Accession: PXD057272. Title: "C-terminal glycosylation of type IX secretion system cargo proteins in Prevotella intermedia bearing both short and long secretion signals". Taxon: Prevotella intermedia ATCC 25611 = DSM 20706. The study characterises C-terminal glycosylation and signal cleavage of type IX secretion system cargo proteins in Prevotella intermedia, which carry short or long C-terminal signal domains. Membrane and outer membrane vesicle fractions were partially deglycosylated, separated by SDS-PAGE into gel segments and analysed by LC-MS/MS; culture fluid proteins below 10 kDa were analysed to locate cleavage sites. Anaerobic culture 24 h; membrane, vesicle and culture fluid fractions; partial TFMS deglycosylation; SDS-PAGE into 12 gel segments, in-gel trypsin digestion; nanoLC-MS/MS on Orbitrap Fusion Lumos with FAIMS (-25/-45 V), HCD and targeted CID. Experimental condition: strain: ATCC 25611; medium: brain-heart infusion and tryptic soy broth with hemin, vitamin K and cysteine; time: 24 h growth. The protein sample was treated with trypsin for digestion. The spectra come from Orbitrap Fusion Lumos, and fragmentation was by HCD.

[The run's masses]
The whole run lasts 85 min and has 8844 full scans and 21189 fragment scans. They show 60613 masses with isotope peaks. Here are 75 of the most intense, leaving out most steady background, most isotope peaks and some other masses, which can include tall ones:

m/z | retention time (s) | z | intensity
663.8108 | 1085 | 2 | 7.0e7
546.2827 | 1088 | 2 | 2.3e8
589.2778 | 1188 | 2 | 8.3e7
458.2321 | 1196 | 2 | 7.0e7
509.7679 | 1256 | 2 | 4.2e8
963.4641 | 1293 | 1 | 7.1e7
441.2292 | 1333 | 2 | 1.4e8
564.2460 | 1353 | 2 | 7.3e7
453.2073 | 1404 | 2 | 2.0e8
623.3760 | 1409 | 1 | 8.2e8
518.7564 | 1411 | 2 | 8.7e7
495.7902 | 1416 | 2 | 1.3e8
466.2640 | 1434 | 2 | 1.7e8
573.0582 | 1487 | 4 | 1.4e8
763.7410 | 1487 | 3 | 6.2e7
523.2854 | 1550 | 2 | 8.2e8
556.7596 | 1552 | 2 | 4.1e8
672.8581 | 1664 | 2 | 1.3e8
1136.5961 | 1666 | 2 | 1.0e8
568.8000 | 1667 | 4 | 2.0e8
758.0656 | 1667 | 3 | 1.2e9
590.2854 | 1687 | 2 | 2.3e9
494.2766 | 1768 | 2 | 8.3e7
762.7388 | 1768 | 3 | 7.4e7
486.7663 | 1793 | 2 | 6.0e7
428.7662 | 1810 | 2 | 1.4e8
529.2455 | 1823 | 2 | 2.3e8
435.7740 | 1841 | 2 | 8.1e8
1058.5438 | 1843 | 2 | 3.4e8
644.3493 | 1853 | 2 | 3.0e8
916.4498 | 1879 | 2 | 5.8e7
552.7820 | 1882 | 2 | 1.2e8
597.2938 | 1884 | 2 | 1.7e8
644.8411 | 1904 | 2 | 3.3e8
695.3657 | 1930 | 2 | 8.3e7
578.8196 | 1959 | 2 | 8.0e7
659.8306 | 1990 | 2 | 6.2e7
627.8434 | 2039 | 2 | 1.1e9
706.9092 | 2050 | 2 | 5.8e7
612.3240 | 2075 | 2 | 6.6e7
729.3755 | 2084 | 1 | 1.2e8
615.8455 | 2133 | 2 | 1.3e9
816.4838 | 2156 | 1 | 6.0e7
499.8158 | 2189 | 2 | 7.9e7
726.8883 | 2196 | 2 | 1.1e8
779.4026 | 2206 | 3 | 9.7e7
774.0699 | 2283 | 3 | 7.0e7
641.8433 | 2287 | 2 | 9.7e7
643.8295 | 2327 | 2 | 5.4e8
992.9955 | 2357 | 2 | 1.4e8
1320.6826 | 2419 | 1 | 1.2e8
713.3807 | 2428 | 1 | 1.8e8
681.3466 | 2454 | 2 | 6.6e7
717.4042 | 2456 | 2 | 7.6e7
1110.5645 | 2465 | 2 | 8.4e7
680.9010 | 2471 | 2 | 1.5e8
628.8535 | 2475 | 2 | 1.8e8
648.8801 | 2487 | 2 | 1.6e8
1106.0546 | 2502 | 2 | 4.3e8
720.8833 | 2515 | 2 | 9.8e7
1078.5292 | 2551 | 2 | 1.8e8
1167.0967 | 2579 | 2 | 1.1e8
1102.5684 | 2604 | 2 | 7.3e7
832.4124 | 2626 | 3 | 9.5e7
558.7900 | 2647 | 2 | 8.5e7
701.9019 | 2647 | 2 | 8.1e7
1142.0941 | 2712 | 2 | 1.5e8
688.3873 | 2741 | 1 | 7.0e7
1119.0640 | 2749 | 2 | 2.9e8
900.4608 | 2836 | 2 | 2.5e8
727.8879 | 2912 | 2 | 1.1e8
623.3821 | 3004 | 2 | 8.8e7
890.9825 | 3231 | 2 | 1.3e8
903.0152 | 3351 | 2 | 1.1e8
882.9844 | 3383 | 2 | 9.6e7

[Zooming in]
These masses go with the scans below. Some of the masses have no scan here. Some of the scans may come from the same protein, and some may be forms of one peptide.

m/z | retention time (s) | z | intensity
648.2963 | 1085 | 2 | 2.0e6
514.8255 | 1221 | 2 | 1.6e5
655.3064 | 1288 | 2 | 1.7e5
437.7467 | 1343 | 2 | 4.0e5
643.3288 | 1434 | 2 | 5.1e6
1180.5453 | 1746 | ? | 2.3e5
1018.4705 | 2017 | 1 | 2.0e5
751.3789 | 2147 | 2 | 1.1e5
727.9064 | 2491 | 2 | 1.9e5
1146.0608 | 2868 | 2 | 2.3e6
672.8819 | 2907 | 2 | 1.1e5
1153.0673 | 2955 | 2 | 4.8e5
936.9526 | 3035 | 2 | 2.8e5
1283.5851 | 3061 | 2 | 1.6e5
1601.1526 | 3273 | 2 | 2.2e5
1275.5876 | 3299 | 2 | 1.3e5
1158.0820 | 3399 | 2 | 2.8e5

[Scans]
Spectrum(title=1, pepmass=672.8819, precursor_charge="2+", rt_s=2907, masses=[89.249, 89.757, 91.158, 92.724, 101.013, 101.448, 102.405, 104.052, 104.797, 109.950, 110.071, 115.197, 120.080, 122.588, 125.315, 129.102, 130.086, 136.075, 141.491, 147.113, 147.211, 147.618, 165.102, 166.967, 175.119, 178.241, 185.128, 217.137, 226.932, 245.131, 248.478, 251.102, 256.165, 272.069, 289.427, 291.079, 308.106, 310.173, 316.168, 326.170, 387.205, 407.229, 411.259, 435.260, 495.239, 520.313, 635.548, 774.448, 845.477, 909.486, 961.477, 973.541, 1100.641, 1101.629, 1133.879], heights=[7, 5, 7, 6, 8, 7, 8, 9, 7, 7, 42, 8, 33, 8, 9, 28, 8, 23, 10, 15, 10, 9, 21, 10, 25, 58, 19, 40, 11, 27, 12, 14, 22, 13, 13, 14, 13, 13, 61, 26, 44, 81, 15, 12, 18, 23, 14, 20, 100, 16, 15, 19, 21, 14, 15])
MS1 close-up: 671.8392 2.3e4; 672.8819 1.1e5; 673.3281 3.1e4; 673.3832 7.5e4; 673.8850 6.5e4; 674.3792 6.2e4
Peak labels: y7 845.477; y3 407.229; b3 316.168; b4 387.205; a2 217.137; y1-H2O 129.102; b2 245.131; int(PVE) 326.170; y4 520.313; Y immonium 136.075; int(LAA) 256.165; y10 1100.641; int(LA) 185.128; y1 147.113; y2 310.173; M immonium 104.052; y1-NH3 130.086
Peptide: MLAAIPVEIPYK
How sure: 0.99
Next best: -

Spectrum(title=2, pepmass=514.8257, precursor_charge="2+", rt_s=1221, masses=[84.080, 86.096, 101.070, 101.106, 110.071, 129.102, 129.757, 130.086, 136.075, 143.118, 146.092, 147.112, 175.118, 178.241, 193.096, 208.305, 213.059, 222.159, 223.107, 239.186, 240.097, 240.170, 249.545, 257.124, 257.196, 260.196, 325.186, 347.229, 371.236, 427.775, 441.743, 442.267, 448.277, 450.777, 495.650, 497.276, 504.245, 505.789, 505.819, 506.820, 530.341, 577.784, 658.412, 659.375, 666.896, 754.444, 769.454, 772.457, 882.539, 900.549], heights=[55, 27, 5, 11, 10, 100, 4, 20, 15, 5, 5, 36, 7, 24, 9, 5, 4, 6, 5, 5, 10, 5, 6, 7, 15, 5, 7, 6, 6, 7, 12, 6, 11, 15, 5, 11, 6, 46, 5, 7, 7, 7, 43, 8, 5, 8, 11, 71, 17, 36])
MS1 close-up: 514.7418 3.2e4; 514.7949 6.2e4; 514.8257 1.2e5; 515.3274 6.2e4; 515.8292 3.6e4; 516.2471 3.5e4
Peak labels: y1-H2O 129.102; K-NH3 immonium 84.080; y1 147.112; y7 900.549; L/I immonium 86.096; y1-NH3 130.086; b7 882.539; y7++ 450.777; a1 101.106; b6 769.454; y7-NH3++ 442.267; y2 260.196; p-H2O++ 505.819
Peptide: KEIVE[+14.0157]RIK
How sure: 0.80
Next best: -

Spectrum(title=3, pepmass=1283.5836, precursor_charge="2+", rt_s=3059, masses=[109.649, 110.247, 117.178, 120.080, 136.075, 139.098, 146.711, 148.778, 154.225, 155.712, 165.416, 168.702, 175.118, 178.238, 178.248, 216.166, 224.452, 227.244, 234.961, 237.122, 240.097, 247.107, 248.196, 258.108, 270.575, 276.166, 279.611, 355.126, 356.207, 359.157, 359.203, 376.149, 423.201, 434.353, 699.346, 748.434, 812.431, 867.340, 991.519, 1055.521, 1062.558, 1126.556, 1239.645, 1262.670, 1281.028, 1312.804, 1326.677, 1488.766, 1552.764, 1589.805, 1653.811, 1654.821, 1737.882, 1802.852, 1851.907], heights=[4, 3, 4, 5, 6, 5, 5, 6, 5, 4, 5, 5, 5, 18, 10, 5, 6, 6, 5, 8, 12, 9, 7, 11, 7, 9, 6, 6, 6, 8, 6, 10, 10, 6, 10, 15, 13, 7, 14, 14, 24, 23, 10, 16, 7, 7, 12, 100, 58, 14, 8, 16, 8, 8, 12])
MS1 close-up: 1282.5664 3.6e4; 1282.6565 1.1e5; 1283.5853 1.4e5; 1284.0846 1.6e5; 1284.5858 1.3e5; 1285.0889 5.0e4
Peak labels: y14-CH4SO 1488.766; y14 1552.764; y10-CH4SO 1062.558; y10 1126.556; y12-CH4SO 1262.670; y6-CH4SO 748.434; y9 1055.521; y15-CH4SO 1589.805; y9-CH4SO 991.519; y6 812.431; y17-CH4SO 1851.907; y12 1326.677; b3-H2O 376.149; y3 423.201; y11 1239.645; y5 699.346; b2-H2O 247.107; y2 276.166; a2 237.122; y15 1653.811; int(TEQ) 359.157; Y immonium 136.075; y3-CH4SO 359.203; F immonium 120.080; y1 175.118
Peptide: YTEQEDFTPESIAGADILYM[+15.9949]TR
How sure: 0.99
Next best: -

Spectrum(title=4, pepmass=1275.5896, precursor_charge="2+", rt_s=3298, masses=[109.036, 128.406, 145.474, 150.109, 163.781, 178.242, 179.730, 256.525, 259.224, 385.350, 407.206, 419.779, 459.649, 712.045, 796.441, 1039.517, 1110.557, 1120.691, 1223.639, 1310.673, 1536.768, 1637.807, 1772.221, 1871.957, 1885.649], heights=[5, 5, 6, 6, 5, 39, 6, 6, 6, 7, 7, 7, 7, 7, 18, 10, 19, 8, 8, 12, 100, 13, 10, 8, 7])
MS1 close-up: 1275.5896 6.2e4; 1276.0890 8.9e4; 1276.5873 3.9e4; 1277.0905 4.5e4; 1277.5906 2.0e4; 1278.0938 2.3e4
Against scan 3, this peptide measures about 15.99 Da lighter. Shifted by that mass: scan 3's y3 to 407.206, y6 to 796.441, y9 to 1039.517, y10 to 1110.557, y11 to 1223.639.
Peak labels: y14 1536.768; y10 1110.557; y6 796.441; y15 1637.807; y12 1310.673; y9 1039.517; y11 1223.639; y3 407.206
Peptide: YTEQEDFTPESIAGADILYMTR
How sure: 0.90
Next best: -

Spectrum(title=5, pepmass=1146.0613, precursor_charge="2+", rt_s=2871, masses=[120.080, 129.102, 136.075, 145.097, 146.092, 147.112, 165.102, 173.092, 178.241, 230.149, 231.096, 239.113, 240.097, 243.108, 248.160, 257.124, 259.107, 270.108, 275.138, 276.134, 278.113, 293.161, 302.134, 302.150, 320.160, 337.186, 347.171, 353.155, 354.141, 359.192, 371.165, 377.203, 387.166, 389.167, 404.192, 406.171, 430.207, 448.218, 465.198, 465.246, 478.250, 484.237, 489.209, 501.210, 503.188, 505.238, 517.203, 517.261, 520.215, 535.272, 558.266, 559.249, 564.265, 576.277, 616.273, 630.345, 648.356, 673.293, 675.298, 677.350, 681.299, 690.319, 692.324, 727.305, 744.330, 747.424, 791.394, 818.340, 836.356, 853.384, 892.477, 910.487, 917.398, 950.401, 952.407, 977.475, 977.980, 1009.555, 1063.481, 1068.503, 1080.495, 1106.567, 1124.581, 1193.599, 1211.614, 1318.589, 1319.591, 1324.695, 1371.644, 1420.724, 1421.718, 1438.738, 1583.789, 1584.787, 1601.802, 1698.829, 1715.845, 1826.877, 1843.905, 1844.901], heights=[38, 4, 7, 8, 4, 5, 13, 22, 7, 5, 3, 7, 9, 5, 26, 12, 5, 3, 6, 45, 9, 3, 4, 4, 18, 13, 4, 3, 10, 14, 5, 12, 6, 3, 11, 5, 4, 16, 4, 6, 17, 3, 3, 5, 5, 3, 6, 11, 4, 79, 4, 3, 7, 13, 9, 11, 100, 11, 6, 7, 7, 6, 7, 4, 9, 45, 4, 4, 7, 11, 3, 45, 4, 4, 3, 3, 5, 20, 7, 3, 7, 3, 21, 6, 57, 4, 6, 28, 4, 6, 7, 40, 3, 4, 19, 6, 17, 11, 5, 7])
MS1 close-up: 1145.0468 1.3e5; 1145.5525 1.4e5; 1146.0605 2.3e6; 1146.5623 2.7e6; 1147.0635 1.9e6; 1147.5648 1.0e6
Peak labels: y6 648.356; y5 535.272; y11 1211.614; y7 747.424; int(FQ) 276.134; y8 910.487; y13 1438.738; F immonium 120.080; y12 1324.695; y2 248.160; b2 173.092; y10 1124.581; y9 1009.555; y14 1601.802; b3 320.160; y15 1715.845; y4 478.250; b4 448.218; y3-H2O 359.192; b5 576.277; y3 377.203; int(QQ) 257.124; int(FQQ) 404.192; y6-H2O 630.345; y5-H2O 517.261; b6-NH3 673.293; b7 853.384; y16-NH3 1826.877; int(NY) 278.113; a2 145.097; b7-NH3 836.356; y13-NH3 1421.718; y16 isotope 1844.901; b9-NH3 1063.481; Y immonium 136.075; y15-NH3 1698.829; b6 690.319; y13-H2O 1420.724; y11-H2O 1193.599; y17-NH3++ 977.980; y16 1843.905; y1 147.112; int(QN) 243.108; int(QNY) 406.171; y2-H2O 230.149; int(QQN) 371.165; y1-H2O 129.102; b8-NH3 950.401; int(AFQ) 347.171; int(SDVY) 465.198; int(SDV) 302.134; y14-NH3 1584.787; b5-H2O 558.266; b3-H2O 302.150; b4-H2O 430.207; int(QNYN) 520.215; int(GTET) 389.167; int(NYNL) 505.238; y14-H2O 1583.789; y8-H2O 892.477; b5-NH3 559.249; y17-H2O++ 977.475; y10-H2O 1106.567; int(TE) 231.096
Peptide: TAFQQNYNLSDVYVLGTETK
How sure: 0.99
Next best: -

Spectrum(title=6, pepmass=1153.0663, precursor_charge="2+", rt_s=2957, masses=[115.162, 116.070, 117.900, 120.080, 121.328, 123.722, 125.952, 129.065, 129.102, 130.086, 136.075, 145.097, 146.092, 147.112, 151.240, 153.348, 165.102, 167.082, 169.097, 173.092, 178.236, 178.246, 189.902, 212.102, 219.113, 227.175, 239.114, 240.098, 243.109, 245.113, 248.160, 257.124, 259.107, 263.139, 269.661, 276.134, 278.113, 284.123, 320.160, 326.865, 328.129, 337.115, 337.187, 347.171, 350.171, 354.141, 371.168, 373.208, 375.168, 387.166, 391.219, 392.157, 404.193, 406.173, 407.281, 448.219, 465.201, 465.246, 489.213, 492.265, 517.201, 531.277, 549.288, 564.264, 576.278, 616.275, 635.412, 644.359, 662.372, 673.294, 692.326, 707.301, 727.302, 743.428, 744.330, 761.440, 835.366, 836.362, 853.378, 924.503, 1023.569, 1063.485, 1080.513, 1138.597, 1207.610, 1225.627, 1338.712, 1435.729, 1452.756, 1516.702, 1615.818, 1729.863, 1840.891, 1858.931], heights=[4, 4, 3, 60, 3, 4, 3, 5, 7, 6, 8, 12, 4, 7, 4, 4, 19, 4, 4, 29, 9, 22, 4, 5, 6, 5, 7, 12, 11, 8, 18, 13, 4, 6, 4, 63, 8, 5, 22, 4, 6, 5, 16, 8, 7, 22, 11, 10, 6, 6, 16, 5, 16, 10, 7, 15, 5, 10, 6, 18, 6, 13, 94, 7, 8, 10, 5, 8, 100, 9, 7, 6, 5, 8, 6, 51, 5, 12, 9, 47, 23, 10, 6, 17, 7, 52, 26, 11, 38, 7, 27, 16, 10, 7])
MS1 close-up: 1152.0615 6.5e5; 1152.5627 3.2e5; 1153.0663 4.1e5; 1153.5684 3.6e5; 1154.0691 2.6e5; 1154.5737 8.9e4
Against scan 5, this peptide measures about 14.01 Da heavier. Shared peaks include scan 5's b2, b3, b4, b5, b7, y1 and y2. Shifted by that mass: that scan's y3 to 391.219, y4 to 492.265, y5 to 549.288, y6 to 662.372, y7 to 761.440.
Peak labels: y6 662.372; y5 549.288; int(FQ) 276.134; F immonium 120.080; y11 1225.627; y7 761.440; y8 924.503; y13 1452.756; b2 173.092; y14 1615.818; y12 1338.712; y9 1023.569; b3 320.160; y4 492.265; y2 248.160; y10 1138.597; y15 1729.863; int(FQQ) 404.193; y3 391.219; b4 448.219; int(QQ) 257.124; y5-H2O 531.277; b7-NH3 836.362; a2 145.097; int(QN) 243.109; y13-NH3 1435.729; int(QQN) 371.168; y3-H2O 373.208; y16-NH3 1840.891; int(QNY) 406.173; b9-NH3 1063.485; b6-NH3 673.294; b7 853.378; y6-H2O 644.359; y7-H2O 743.428; int(AFQ) 347.171; int(NY) 278.113; b5 576.278; Y immonium 136.075; int(TE[+14.0157]) 245.113; y1-H2O 129.102; y11-H2O 1207.610; y1 147.112; b9 1080.513; int(AF) 219.113; int(VY) 263.139; y1-NH3 130.086; b7-H2O 835.366; int(NYN) 392.157
Peptide: TAFQQNYNLSDVYVLGTE[+14.0157]TK
How sure: 0.90
Next best: -

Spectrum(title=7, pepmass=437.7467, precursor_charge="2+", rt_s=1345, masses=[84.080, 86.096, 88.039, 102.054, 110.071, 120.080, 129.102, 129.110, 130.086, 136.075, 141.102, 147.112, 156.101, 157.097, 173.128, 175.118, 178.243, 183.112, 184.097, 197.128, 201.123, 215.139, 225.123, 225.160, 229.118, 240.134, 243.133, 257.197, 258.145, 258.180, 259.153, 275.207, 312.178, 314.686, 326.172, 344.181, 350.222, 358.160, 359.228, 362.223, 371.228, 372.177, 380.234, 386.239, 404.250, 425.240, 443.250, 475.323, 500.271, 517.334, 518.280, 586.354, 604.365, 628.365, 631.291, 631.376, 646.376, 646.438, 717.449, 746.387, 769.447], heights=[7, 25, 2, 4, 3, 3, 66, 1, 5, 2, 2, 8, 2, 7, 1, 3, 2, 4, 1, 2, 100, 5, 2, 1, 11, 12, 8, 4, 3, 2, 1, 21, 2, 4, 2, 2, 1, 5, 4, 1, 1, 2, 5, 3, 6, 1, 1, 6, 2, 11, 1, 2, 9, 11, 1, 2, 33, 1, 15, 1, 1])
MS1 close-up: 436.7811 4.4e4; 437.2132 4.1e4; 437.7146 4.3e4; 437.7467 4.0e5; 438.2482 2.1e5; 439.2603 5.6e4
Peak labels: a2 201.123; y1-H2O 129.102; y5 646.376; L/I immonium 86.096; y2 275.207; int(EK-H2O) 240.134; b2 229.118; y4 517.334; y5-H2O 628.365; y1 147.112; int(IE) 243.133; K-NH3 immonium 84.080; y3 404.250; y1-NH3 130.086; int(IE-CO) 215.139; b3 358.160; y6++ 380.234; y5-H2O++ 314.686; E immonium 102.054; y2-H2O 257.197; int(EK) 258.145; y3-H2O 386.239; a1 88.039; int(IE-H2O) 225.123; int(ELE) 372.177; y2-NH3 258.180; int(ELEK) 500.271; y6-H2O++ 371.228
Peptide: DIELEKK
How sure: 0.95
Next best: -

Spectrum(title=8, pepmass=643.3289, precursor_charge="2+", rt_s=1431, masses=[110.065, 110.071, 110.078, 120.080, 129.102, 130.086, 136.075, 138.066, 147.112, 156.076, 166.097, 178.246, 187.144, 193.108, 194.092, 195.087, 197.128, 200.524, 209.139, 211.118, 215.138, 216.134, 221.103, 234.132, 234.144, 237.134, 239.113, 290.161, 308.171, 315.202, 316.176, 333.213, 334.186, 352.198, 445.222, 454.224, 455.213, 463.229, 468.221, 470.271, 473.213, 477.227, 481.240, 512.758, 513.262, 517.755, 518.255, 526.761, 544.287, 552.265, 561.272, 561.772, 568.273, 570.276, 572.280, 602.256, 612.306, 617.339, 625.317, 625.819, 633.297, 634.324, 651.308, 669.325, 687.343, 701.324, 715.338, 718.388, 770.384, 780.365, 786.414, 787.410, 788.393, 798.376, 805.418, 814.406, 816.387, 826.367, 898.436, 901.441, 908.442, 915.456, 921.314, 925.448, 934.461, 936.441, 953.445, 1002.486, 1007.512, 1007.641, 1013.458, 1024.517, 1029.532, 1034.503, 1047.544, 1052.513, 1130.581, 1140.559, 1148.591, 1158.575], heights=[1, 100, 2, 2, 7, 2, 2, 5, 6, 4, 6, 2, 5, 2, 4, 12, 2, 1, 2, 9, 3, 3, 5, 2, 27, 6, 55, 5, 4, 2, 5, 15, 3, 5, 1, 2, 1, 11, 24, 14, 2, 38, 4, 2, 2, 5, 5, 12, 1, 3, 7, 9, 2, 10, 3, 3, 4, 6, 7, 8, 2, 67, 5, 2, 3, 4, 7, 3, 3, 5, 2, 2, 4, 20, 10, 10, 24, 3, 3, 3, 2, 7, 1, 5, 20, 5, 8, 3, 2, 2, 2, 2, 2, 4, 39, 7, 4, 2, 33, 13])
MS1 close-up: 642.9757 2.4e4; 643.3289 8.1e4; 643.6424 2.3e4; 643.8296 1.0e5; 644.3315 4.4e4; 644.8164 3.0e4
Peak labels: H immonium 110.071; p-H2O++ 634.324; b2 239.113; y9 1047.544; b8++ 477.227; y10 1148.591; y2 234.144; b8-H2O++ 468.221; y3 333.213; b9++ 526.761; b10++ 570.276; a2 211.118; b10-H2O++ isotope 561.772; b8 953.445; b10-H2O++ 561.272; b9 1052.513; y1-H2O 129.102; y1 147.112; b9-H2O++ isotope 518.255; a8 925.448; b9-H2O++ 517.755; b2-H2O 221.103; y10-H2O 1130.581; b9-H2O 1034.503; y2-H2O 216.134; y9-H2O 1029.532; y3-H2O 315.202; a9 1024.517; y1-NH3 130.086
Peptide: HTRNDIDTVSK
How sure: 0.85
Next best: HTNRDIDTVSK (0.05)
The peaks leave doubt about the order of one residue pair.

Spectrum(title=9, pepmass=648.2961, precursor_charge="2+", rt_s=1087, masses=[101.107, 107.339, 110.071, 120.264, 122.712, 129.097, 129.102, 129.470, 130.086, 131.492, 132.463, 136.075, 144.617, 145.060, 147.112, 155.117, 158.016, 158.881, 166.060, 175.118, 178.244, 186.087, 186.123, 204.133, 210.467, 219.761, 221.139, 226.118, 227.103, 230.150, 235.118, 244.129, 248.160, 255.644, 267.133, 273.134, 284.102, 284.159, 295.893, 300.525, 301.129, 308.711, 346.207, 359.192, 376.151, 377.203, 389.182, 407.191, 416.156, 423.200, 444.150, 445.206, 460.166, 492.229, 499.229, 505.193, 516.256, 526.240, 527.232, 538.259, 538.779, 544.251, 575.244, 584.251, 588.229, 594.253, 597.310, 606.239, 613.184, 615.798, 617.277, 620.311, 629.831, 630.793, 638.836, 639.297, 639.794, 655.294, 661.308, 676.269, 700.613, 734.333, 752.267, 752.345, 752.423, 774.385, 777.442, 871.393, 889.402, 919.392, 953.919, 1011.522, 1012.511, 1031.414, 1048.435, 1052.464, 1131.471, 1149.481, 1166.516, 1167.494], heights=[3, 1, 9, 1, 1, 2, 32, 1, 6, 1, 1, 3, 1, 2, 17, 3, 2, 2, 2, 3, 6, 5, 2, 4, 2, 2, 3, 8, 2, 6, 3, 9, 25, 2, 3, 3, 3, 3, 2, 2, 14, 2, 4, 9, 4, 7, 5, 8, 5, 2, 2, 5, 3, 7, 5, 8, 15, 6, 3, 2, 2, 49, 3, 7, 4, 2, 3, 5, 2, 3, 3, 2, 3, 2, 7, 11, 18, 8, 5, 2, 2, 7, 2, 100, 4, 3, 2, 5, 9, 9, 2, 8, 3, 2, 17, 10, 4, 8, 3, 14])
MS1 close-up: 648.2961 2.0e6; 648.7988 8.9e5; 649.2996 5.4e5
Peak labels: y6 752.345; b4 544.251; y1-H2O 129.102; y2 248.160; y1 147.112; b8 1048.435; a4 516.256; y9 1167.494; int(YH) 301.129; p-H2O++ 639.297; y8 1052.464; y3-H2O 359.192; y7 889.402; b7 919.392; H immonium 110.071; b2 244.129; int(PYDE) 505.193; b9 1149.481; b3 407.191; b2-H2O 226.118; y5 655.294; y4 492.229; y3 377.203; y9++ 584.251; y6-H2O 734.333; b4-H2O 526.240; y1-NH3 130.086; y2-H2O 230.150; b3-H2O 389.182; y7++ 445.206; y7-H2O 871.393; int(DYH) 416.156; int(PYDET) 606.239; b9-H2O 1131.471; int(PYD) 376.151; a1 101.107; int(YH-CO) 273.134; int(HP) 235.118; Y immonium 136.075; b9++ 575.244; b2-NH3 227.103; b8-NH3 1031.414
Peptide: KDYHPYDETK
How sure: 0.99
Next best: -

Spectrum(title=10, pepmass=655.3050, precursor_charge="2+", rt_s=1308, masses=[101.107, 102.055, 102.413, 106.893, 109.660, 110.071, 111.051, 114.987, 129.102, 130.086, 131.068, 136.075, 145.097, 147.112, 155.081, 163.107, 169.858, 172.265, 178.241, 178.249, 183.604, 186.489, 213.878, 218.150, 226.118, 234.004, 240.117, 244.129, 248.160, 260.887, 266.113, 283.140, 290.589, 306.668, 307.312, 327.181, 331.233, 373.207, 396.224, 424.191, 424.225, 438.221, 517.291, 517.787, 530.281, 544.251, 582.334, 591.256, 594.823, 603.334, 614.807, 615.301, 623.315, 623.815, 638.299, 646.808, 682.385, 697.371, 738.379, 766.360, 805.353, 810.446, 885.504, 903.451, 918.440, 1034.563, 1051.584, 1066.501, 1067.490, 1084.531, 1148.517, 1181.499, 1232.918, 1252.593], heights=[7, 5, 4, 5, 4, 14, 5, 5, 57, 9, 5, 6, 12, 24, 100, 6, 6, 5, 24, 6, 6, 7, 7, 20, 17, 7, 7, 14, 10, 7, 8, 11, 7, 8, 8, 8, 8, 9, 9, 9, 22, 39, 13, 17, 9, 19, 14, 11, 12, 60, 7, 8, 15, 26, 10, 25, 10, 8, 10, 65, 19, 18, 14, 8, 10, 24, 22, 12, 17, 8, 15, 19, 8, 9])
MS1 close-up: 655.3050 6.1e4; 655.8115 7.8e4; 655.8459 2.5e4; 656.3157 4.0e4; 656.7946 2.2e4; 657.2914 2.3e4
Peak labels: none
Peptide: not identified

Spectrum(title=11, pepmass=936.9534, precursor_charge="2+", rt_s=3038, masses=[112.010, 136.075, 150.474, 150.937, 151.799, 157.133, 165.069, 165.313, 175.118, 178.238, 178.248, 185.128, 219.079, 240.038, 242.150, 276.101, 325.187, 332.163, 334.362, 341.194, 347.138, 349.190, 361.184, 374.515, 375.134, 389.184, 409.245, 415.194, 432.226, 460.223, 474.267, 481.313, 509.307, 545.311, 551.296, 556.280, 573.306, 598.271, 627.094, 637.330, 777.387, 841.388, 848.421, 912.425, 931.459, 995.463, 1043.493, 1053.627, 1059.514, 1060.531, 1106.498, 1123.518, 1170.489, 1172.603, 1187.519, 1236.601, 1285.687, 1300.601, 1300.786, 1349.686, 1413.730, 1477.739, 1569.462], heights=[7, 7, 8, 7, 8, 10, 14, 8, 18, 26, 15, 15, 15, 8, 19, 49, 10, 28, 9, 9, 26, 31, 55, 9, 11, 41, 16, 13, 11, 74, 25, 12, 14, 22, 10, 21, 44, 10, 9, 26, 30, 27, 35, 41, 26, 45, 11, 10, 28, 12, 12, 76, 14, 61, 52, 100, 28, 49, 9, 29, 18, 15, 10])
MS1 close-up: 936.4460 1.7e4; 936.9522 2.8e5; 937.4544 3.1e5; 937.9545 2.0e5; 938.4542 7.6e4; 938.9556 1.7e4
Peak labels: none
Peptide: no peptide assigned

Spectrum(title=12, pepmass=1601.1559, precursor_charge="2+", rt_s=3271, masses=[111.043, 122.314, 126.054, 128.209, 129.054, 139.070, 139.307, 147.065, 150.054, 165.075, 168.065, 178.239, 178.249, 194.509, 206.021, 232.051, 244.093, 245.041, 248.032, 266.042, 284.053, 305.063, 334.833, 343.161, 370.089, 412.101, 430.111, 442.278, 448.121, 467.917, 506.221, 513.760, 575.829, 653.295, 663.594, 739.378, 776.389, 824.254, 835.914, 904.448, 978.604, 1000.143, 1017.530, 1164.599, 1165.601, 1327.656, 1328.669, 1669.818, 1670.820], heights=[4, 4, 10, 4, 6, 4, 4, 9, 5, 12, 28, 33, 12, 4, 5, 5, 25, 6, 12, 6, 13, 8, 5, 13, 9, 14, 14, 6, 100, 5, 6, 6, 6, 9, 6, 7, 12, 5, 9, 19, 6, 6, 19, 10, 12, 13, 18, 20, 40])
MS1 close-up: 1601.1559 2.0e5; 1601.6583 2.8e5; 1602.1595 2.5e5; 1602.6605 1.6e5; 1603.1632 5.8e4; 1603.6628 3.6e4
Peak labels: none
Peptide: no peptide assigned

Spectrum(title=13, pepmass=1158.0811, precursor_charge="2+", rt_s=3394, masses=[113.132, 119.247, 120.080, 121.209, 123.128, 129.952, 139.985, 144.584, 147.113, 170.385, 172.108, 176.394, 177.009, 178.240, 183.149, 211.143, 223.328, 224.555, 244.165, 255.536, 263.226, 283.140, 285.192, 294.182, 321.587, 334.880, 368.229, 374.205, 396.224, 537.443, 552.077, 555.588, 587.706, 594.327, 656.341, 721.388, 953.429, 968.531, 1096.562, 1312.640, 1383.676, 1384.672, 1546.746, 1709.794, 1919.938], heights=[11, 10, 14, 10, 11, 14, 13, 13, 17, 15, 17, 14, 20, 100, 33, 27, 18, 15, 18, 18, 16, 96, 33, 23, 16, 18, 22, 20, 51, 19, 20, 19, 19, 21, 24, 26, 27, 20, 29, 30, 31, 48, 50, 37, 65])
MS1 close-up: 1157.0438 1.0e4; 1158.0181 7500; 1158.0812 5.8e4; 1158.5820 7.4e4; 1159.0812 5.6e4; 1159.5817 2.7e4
Peak labels: none
Peptide: no peptide assigned

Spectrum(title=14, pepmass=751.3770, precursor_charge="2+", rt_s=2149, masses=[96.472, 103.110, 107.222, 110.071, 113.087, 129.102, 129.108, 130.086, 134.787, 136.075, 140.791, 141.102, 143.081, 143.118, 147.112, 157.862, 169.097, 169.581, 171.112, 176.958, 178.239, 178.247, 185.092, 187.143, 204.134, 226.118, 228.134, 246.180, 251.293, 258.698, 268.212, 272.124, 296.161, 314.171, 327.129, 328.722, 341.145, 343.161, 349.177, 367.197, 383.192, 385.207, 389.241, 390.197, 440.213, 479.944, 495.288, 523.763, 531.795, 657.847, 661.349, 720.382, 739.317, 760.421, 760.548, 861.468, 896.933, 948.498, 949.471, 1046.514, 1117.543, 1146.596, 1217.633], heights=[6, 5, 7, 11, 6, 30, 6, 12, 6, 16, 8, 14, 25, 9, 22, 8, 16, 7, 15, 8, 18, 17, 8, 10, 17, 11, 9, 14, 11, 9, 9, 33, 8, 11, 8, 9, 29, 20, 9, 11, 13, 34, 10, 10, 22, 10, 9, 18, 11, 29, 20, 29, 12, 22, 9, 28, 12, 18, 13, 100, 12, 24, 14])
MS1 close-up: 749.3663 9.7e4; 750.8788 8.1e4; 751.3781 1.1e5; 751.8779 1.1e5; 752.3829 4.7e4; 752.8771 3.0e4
Peak labels: y9 1046.514; b4 385.207; b3 272.124; y1-H2O 129.102; y6 720.382; b2 143.081; y1 147.112; y9++ 523.763; Y immonium 136.075; y8 949.471; y10 1117.543; y1-NH3 130.086; b4-H2O 367.197; int(AEL) 314.171; y3 389.241; int(PDN) 327.129; int(AEL-H2O) 296.161
Peptide: AAELAPDNPAYLEK
How sure: 0.99
Next best: -
Likely co-fragmented peptide: GQPAGDLTVVTAADGK, 2+, precursor 750.39. Ions: y2 204.134; y4 390.197; y7 661.349; y8 760.421; y9 861.468; y12 1146.596; y13 1217.633

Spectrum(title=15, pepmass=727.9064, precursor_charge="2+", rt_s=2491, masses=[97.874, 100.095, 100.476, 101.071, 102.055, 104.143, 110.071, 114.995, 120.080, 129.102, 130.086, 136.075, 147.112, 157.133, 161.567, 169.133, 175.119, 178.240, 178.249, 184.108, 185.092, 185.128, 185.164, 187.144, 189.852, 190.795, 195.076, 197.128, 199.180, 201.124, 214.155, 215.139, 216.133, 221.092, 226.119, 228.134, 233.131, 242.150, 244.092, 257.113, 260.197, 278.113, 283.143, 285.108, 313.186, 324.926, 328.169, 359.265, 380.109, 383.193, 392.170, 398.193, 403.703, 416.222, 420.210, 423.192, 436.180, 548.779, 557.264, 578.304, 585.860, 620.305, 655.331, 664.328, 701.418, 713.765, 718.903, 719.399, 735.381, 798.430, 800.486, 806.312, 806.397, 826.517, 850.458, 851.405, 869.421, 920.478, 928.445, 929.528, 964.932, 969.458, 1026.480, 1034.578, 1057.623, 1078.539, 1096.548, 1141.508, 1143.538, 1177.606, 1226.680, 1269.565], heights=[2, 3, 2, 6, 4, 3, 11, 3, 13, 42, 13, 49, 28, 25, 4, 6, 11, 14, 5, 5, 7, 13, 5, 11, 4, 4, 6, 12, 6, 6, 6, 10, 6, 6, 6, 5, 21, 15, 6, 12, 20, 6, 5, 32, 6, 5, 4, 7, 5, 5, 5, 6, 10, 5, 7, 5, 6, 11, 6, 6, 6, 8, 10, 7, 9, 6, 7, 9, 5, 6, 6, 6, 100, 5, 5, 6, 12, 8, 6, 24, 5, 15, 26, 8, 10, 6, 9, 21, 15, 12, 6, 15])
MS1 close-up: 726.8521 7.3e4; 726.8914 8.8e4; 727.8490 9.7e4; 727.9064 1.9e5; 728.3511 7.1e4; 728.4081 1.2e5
Peak labels: none
Peptide: no confident match

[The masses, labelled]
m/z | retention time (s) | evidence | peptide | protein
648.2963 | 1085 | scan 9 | KDYHPYDETK | Uncharacterized protein (A0A2D3M5J7)
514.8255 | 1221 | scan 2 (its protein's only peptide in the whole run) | KEIVE[+14.0157]RIK (uncertain) | DUF349 domain-containing protein (A0A2D3NDF0), if the peptide is right (rests on one peptide)
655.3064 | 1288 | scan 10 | no label | -
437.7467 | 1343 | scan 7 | DIELEKK | Fumarate hydratase class I (A0A2M8TSB0)
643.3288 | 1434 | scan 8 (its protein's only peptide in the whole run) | HTRNDIDTVSK | DUF262 domain-containing protein (A0A2A6EG72) (rests on one peptide)
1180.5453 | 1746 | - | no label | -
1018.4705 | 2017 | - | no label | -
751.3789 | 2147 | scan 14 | AAELAPDNPAYLEK | Tetratricopeptide repeat protein (A0AAD1BGJ1)
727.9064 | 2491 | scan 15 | no label | -
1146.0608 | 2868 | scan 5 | TAFQQNYNLSDVYVLGTETK | Uncharacterized protein (A0A2D3M5J7)
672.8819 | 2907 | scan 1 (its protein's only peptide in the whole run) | MLAAIPVEIPYK | Probable initiator RepB protein (A0A0H5BA52) (rests on one peptide)
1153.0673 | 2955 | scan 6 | TAFQQNYNLSDVYVLGTE[+14.0157]TK | Uncharacterized protein (A0A2D3M5J7)
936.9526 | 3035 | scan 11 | no label | -
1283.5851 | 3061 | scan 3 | YTEQEDFTPESIAGADILYM[+15.9949]TR | pyrB
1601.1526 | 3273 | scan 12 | no label | -
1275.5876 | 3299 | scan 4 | YTEQEDFTPESIAGADILYMTR | pyrB
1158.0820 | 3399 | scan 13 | no label | -

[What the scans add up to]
- Scans 5, 6 and 9: 2 peptides of Uncharacterized protein (CUB97_08005, A0A2D3M5J7). These scans cover residues 274-293 and 321-330 of its 651 residues.